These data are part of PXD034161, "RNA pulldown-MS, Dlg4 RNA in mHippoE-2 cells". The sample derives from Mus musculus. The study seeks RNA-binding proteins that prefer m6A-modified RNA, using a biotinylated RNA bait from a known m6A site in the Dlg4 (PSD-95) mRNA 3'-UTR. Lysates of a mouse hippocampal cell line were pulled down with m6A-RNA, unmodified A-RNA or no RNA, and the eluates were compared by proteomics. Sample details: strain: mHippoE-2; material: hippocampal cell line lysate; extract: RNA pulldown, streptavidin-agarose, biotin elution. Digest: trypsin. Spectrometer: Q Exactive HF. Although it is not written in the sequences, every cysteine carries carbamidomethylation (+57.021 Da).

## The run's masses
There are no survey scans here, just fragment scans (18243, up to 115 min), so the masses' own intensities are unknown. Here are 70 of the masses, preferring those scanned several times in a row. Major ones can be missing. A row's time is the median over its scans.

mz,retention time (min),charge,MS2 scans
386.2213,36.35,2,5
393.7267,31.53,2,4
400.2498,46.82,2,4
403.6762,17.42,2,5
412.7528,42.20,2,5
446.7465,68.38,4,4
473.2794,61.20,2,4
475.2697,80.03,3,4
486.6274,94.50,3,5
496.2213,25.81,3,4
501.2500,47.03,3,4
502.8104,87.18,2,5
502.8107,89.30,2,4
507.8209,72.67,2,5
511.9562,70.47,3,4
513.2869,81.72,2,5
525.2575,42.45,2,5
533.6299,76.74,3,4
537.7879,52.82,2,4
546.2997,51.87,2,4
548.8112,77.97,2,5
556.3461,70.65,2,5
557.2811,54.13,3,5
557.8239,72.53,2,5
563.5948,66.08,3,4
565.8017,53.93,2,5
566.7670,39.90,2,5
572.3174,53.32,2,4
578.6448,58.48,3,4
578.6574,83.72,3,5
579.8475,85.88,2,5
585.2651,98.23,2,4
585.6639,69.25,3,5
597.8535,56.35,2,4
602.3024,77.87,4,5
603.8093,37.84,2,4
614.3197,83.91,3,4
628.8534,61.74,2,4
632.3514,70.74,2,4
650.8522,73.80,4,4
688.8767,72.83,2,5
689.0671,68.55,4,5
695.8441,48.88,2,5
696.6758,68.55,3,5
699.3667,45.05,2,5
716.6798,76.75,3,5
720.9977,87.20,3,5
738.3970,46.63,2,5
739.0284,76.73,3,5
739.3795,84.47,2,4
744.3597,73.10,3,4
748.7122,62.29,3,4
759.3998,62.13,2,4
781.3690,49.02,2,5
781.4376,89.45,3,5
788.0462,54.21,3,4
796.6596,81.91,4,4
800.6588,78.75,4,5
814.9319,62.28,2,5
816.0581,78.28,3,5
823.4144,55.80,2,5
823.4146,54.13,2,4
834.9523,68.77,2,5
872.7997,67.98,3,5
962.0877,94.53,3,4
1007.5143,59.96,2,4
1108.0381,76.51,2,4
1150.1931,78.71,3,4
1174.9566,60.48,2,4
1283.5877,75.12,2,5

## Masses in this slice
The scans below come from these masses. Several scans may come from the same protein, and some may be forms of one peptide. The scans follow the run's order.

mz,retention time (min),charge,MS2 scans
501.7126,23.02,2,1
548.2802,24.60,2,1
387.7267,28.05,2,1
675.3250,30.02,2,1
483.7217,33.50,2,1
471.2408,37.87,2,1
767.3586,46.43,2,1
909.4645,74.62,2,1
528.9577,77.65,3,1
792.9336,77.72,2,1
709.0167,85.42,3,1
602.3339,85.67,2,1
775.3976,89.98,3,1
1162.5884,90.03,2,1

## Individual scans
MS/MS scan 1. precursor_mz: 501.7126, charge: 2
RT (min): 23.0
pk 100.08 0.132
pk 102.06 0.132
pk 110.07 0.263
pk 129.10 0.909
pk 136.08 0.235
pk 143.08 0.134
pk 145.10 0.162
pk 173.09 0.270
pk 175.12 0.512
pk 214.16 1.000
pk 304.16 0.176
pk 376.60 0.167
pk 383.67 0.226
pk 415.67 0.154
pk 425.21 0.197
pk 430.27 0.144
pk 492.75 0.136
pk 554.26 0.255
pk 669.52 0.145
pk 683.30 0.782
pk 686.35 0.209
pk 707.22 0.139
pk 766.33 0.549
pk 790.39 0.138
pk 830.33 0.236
Putative peptide: ATM(ox)EEYSR
ID confidence: 99%
Annotation: 683.30: y5 | 766.33: y6-64 | 175.12: y1 | 173.09: b2 | 554.26: y4 | 830.33: y6 | 136.08: immonium Y | 383.67: y6-64^2 | 425.21: y3 | 145.10: a2 | 415.67: y6^2 | 102.06: immonium E

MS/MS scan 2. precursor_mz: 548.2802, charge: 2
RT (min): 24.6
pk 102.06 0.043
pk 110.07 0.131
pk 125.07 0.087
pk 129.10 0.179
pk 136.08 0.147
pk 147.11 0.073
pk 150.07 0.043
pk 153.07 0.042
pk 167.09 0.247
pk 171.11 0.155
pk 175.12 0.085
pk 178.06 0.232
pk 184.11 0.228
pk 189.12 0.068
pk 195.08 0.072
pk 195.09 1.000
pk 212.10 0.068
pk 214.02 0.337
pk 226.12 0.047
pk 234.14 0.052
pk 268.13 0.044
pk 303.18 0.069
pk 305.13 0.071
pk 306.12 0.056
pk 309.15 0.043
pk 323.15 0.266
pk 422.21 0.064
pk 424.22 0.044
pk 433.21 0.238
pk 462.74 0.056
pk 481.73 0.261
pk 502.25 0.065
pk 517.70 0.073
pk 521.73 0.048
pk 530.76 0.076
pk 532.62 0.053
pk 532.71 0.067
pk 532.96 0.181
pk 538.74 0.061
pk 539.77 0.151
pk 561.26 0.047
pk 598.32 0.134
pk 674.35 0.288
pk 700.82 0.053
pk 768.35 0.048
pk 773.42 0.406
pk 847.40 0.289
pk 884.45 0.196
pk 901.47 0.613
Putative peptide: GHQVIEEQR
ID confidence: 99%
Annotation: 195.09: b2 | 901.47: y7 | 773.42: y6 | 674.35: y5 | 323.15: b3 | 167.09: a2 | 884.45: y7-17 | 539.77: parent-17^2 | 110.07: immonium H | 175.12: y1 | 305.13: b3-18 | 303.18: y2 | 422.21: b4 | 306.12: b3-17 | 561.26: y4 | 102.06: immonium E

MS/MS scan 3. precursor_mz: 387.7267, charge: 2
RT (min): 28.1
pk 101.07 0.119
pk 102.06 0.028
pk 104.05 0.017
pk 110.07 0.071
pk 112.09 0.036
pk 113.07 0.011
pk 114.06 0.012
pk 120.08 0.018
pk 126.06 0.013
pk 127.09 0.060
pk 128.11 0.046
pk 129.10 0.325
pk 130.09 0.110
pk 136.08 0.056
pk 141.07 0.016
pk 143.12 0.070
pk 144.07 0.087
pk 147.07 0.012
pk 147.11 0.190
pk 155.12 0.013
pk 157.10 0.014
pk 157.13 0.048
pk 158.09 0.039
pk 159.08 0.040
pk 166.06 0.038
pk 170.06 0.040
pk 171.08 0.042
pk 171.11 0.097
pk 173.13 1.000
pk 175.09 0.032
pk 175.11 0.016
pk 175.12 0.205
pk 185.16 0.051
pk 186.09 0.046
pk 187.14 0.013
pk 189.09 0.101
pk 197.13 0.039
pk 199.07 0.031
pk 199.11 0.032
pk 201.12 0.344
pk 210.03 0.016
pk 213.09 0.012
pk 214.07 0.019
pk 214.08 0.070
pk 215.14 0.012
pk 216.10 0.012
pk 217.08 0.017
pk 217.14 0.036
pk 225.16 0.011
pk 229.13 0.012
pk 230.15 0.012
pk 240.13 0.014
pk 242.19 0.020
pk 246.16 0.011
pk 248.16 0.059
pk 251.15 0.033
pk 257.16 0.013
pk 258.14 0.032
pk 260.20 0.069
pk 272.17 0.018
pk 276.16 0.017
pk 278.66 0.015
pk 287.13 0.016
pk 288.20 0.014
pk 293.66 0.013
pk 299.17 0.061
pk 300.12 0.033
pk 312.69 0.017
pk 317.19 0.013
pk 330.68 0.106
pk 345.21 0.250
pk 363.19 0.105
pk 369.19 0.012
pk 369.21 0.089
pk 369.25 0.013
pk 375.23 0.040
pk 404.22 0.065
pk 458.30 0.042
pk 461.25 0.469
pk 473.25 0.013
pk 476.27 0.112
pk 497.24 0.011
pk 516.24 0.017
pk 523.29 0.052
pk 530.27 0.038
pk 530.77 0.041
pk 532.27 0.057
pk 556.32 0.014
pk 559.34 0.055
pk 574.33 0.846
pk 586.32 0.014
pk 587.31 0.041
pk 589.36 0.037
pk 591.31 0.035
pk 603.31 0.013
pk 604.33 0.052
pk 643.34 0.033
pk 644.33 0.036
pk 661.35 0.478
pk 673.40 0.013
Putative peptide: TVIGSAAR
ID confidence: 99%
Annotation: 173.13: a2 | 574.33: y6 | 461.25: y5 | 201.12: b2 | 175.12: y1 | 171.11: IG internal | 143.12: IG-28 internal | 404.22: y4 | 159.08: SA internal | 158.09: y1-17 | 112.09: immonium R-17 | 258.14: IGS internal | 141.07: SA-18 internal | 287.13: GSAA internal | 278.66: y6-18^2 | 556.32: y6-18 | 240.13: IGS-18 internal | 317.19: y3 | 673.40: y7 | 229.13: y2-17 | 216.10: GSA internal | 246.16: y2

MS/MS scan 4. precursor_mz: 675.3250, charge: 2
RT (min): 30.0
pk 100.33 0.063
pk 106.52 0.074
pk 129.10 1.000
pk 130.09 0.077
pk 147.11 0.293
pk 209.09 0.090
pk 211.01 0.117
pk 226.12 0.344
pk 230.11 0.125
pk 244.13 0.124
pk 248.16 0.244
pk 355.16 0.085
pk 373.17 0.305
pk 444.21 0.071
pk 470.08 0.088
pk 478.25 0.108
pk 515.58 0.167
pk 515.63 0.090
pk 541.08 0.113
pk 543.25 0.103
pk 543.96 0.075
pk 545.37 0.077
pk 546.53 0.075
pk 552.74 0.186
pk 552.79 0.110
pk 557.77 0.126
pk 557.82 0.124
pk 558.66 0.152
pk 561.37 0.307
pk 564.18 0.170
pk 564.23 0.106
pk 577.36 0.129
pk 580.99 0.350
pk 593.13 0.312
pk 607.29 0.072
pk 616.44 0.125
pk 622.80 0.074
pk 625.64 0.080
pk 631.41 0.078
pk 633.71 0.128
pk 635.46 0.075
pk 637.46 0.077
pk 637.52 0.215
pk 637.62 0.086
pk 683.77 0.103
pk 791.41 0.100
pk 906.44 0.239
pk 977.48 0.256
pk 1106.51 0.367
Putative peptide: DKEADALETETK
ID confidence: 99%
Annotation: 129.10: y1-18 | 1106.51: y10 | 226.12: b2-18 | 373.17: b3 | 147.11: y1 | 977.48: y9 | 248.16: y2 | 906.44: y8 | 244.13: b2 | 478.25: y4 | 791.41: y7 | 355.16: b3-18 | 130.09: y1-17 | 607.29: y5 | 444.21: b4

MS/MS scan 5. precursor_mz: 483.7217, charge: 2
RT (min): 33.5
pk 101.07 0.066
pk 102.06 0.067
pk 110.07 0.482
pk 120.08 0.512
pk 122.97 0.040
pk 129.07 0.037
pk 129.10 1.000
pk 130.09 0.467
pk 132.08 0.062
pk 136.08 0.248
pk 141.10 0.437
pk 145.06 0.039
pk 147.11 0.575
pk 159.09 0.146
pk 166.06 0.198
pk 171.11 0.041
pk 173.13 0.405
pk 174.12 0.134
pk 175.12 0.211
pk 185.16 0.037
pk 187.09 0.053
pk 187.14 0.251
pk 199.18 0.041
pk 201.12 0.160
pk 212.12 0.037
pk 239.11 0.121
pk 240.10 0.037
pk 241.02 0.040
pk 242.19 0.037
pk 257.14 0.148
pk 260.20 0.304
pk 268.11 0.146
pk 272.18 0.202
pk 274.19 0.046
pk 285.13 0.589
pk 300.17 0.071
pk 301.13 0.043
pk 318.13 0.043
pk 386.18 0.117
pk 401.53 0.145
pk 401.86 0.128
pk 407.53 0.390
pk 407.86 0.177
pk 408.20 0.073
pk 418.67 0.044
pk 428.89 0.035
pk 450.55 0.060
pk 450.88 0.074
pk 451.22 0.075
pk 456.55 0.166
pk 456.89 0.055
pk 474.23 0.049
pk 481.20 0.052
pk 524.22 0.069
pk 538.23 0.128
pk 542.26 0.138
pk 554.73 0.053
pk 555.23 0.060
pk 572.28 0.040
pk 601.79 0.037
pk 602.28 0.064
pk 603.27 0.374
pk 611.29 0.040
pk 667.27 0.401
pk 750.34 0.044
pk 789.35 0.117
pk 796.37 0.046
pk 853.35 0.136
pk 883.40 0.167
Putative peptide: LWESM(ox)ER
ID confidence: 90%
Annotation: 667.27: y5 | 603.27: y5-64 | 175.12: y1 | 272.18: a2 | 159.09: immonium W | 853.35: y6 | 538.23: y4 | 789.35: y6-64 | 300.17: b2 | 102.06: immonium E | 474.23: y4-64 | 418.67: y6-17^2

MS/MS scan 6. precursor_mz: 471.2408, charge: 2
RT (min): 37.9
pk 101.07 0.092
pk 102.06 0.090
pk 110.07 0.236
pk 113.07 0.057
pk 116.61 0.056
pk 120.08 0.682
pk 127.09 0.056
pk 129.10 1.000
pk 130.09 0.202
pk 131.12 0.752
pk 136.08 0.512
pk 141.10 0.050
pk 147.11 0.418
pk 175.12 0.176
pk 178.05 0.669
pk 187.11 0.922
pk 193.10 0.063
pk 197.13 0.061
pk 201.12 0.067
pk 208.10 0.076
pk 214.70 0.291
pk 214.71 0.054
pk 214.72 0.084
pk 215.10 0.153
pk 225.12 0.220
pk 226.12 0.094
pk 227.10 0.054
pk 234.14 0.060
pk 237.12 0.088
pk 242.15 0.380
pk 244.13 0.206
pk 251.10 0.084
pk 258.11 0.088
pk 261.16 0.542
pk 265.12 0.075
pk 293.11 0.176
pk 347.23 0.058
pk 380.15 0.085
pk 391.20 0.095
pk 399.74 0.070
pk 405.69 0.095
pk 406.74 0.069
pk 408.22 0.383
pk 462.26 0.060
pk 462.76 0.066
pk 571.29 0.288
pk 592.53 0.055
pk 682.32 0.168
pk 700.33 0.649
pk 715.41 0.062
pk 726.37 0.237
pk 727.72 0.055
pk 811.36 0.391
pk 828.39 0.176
Putative peptide: LQEYFNK
ID confidence: 99%
Annotation: 129.10: y1-18 | 120.08: immonium F | 700.33: y5 | 261.16: y2 | 136.08: immonium Y | 147.11: y1 | 811.36: y6-17 | 408.22: y3 | 242.15: b2 | 571.29: y4 | 225.12: b2-17 | 244.13: y2-17 | 130.09: y1-17 | 828.39: y6 | 293.11: EY internal | 682.32: y5-18 | 391.20: y3-17 | 405.69: y6-18^2 | 101.07: immonium Q | 102.06: immonium E | 258.11: QE internal | 265.12: EY-28 internal

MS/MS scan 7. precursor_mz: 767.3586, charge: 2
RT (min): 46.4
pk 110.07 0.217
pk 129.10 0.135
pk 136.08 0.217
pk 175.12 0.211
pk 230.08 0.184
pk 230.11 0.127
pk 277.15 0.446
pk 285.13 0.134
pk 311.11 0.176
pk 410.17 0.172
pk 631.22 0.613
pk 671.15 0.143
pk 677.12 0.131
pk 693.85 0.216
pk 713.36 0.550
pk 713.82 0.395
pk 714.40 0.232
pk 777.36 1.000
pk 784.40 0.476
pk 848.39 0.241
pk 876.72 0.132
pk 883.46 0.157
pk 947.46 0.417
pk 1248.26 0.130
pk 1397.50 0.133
Putative peptide: LYYM(ox)VAPSAEAM(ox)R
ID confidence: 90%
Annotation: 777.36: y7 | 713.36: y7-64 | 784.40: y8-64 | 277.15: b2 | 947.46: y9 | 848.39: y8 | 136.08: immonium Y | 175.12: y1 | 410.17: YM(ox)V internal | 883.46: y9-64

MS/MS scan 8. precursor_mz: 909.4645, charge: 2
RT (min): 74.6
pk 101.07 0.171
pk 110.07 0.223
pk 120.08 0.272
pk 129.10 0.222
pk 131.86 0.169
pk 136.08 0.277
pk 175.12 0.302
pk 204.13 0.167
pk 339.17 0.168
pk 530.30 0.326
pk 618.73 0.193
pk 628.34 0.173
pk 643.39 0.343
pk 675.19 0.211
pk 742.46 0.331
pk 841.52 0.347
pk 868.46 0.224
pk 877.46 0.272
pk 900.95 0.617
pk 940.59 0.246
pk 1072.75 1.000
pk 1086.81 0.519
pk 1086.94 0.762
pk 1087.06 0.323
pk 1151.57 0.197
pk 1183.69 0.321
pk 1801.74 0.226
Putative peptide: M(ox)PDQFDQVVVLNQLR
ID confidence: 99%
Annotation: 900.95: parent-17^2 | 841.52: y7 | 643.39: y5 | 742.46: y6 | 530.30: y4 | 1183.69: y10 | 175.12: y1 | 120.08: immonium F | 877.46: parent-64^2 | 940.59: y8 | 101.07: immonium Q

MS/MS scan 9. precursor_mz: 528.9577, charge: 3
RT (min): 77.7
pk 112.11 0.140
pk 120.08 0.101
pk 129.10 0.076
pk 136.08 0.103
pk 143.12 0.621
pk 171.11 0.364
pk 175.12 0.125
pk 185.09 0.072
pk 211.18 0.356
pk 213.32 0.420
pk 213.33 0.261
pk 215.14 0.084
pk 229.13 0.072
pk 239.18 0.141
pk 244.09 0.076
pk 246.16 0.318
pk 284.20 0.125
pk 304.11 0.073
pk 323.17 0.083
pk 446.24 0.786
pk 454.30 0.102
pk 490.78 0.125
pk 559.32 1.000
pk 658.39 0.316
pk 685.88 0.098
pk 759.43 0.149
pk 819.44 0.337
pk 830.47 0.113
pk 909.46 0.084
Putative peptide: GLLTDSPAATVLAEAR
ID confidence: 99%
Annotation: 559.32: y5 | 446.24: y4 | 143.12: a2 | 171.11: b2 | 246.16: y2 | 658.39: y6 | 759.43: y7 | 490.78: y10-18^2 | 175.12: y1 | 284.20: b3 | 830.47: y8 | 215.14: LT internal | 909.46: b10-18 | 304.11: TDS internal | 185.09: SP internal | 229.13: y2-17

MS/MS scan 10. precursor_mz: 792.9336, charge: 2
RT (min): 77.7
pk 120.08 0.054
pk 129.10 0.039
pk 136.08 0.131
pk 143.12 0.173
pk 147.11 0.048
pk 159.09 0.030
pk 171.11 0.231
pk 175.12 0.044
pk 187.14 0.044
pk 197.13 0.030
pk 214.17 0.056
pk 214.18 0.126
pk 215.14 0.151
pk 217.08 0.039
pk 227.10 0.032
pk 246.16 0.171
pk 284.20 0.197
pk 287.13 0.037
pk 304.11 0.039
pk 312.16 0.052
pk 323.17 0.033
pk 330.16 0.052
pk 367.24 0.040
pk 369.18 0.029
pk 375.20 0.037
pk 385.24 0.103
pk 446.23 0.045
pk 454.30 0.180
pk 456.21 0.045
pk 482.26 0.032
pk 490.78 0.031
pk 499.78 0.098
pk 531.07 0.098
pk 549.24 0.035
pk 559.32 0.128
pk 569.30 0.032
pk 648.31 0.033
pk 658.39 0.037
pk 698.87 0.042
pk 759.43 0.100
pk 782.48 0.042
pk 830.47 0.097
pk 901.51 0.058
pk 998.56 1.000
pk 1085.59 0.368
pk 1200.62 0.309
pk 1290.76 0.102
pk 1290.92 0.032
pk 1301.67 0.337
Same neutral mass as scan 9, at another charge and at about the same time. Shared peaks include scan 9's b3, y1, y2, y4, y5, y6, y7 and y8.
Putative peptide: GLLTDSPAATVLAEAR
ID confidence: 99%
Annotation: 998.56: y10 | 1085.59: y11 | 1301.67: y13 | 1200.62: y12 | 171.11: b2 | 284.20: b3 | 143.12: a2 | 246.16: y2 | 215.14: LT internal | 559.32: y5 | 385.24: b4 | 759.43: y7 | 499.78: y10^2 | 830.47: y8 | 901.51: y9 | 312.16: LTD-18 internal | 330.16: LTD internal | 446.23: y4 | 175.12: y1 | 187.14: LT-28 internal | 698.87: y14-18^2 | 367.24: b4-18 | 217.08: TD internal | 304.11: TDS internal | 375.20: y3 | 658.39: y6 | 482.26: b5-18 | 490.78: y10-18^2 | 197.13: LT-18 internal

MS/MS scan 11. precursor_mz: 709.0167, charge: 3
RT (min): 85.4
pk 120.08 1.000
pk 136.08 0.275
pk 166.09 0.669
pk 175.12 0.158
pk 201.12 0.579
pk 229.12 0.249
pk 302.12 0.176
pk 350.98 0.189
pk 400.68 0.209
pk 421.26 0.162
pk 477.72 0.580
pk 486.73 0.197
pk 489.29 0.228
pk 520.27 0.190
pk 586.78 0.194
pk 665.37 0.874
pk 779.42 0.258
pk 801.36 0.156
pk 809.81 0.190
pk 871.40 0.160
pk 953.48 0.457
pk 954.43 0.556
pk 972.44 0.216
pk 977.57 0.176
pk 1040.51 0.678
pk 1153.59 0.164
Putative peptide: DSLHSLM(ox)ATLSSSNPFFVR
ID confidence: 99%
Annotation: 120.08: immonium F | 665.37: y5 | 1040.51: y9 | 477.72: b9-18^2 | 201.12: SL internal | 954.43: b9-18 | 953.48: y8 | 779.42: y6 | 972.44: b9 | 400.68: b7^2 | 486.73: b9^2 | 586.78: b11^2 | 1153.59: y10 | 421.26: y3 | 871.40: b8 | 175.12: y1

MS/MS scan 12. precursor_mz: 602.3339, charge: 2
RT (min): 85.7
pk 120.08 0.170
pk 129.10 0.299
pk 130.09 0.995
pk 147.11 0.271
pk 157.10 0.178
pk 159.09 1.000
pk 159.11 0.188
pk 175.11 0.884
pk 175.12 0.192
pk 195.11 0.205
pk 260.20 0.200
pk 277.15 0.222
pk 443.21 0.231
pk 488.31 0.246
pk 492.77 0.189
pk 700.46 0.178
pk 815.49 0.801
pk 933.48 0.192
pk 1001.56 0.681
Putative peptide: TTWDVIDIIK
ID confidence: 99%
Annotation: 159.09: immonium W | 130.09: y1-17 | 175.11: a2 | 815.49: y7 | 1001.56: y8 | 129.10: y1-18 | 147.11: y1 | 488.31: y4 | 443.21: DVID internal | 260.20: y2 | 492.77: y8-17^2 | 700.46: y6

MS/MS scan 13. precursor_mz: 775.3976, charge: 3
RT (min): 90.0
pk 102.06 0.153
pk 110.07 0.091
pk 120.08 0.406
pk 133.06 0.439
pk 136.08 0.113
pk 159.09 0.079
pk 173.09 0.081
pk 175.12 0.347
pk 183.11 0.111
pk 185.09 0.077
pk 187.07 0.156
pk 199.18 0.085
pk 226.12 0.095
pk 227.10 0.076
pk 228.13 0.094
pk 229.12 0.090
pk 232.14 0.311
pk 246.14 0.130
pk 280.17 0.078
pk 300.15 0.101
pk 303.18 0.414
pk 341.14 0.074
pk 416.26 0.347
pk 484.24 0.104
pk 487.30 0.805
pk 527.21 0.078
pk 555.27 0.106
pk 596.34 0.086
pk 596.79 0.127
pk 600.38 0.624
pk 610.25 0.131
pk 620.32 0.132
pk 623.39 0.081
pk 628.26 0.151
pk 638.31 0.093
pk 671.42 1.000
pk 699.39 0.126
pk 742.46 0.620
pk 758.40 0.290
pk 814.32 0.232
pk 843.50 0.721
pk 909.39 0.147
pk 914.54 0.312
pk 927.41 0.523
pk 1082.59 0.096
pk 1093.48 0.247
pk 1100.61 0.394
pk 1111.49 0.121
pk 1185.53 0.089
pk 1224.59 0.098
Putative peptide: ADGGPETGELPSIGEATAALALAGR
ID confidence: 99%
Annotation: 671.42: y7 | 487.30: y5 | 843.50: y9 | 600.38: y6 | 742.46: y8 | 927.41: b10 | 303.18: y3 | 1100.61: y12 | 416.26: y4 | 175.12: y1 | 914.54: y10 | 232.14: y2 | 1093.48: b12-18 | 814.32: b9 | 187.07: b2 | 102.06: immonium E | 628.26: b7 | 909.39: b10-18 | 610.25: b7-18 | 699.39: y15^2 | 1111.49: b12 | 555.27: PSIGEA internal | 484.24: PSIGE internal | 300.15: GEL internal | 1224.59: b13 | 1082.59: y12-18 | 173.09: AT internal | 527.21: b6 | 185.09: PS internal | 227.10: PE internal | 341.14: GGPE internal

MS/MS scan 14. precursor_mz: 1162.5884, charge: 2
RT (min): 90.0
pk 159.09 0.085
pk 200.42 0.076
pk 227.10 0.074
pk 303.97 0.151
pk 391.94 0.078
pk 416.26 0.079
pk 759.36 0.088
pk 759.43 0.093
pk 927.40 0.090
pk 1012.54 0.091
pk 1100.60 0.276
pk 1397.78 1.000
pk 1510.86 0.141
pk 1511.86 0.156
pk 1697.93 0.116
Same neutral mass as scan 13, at another charge and at about the same time. Shared peaks include scan 13's b10, y4 and y12.
Putative peptide: ADGGPETGELPSIGEATAALALAGR
ID confidence: 60%
Annotation: 1397.78: y15 | 1100.60: y12 | 1511.86: y16 iso1 | 1510.86: y16 | 1012.54: y21^2 | 927.40: b10 | 416.26: y4 | 227.10: PE internal

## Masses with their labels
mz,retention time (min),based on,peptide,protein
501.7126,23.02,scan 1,ATM(ox)EEYSR,Myo10
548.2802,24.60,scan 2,GHQVIEEQR,Phldb1
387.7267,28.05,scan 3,TVIGSAAR,Phldb1
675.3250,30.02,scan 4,DKEADALETETK,Phldb1
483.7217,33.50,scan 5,LWESM(ox)ER,Phldb1
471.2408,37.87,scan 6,LQEYFNK,Myo10
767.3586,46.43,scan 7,LYYM(ox)VAPSAEAM(ox)R,Phldb1
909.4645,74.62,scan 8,M(ox)PDQFDQVVVLNQLR,Myo10
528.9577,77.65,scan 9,GLLTDSPAATVLAEAR,Phldb1
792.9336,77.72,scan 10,GLLTDSPAATVLAEAR,Phldb1
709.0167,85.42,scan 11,DSLHSLM(ox)ATLSSSNPFFVR,Myo10
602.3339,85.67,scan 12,TTWDVIDIIK,Pcnt
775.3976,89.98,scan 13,ADGGPETGELPSIGEATAALALAGR,Phldb1
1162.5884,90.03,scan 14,ADGGPETGELPSIGEATAALALAGR (uncertain),"Phldb1, if the peptide is right"

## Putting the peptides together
- Scans 1, 6, 8 and 11: 4 peptides of Unconventional myosin-X (Myo10, F8VQB6). These scans cover residues 116-123, 458-464, 617-635 and 644-658 of its 2062 residues.
- Scans 2, 3, 4, 5, 7, 9, 10 and 13: 7 peptides of Pleckstrin homology-like domain family B member 1 (Phldb1, Q6PDH0). These scans cover residues 64-71, 330-345, 629-653, 680-686, 797-808, 1046-1054 and 1341-1353 of its 1371 residues. Scan 14 may belong here too.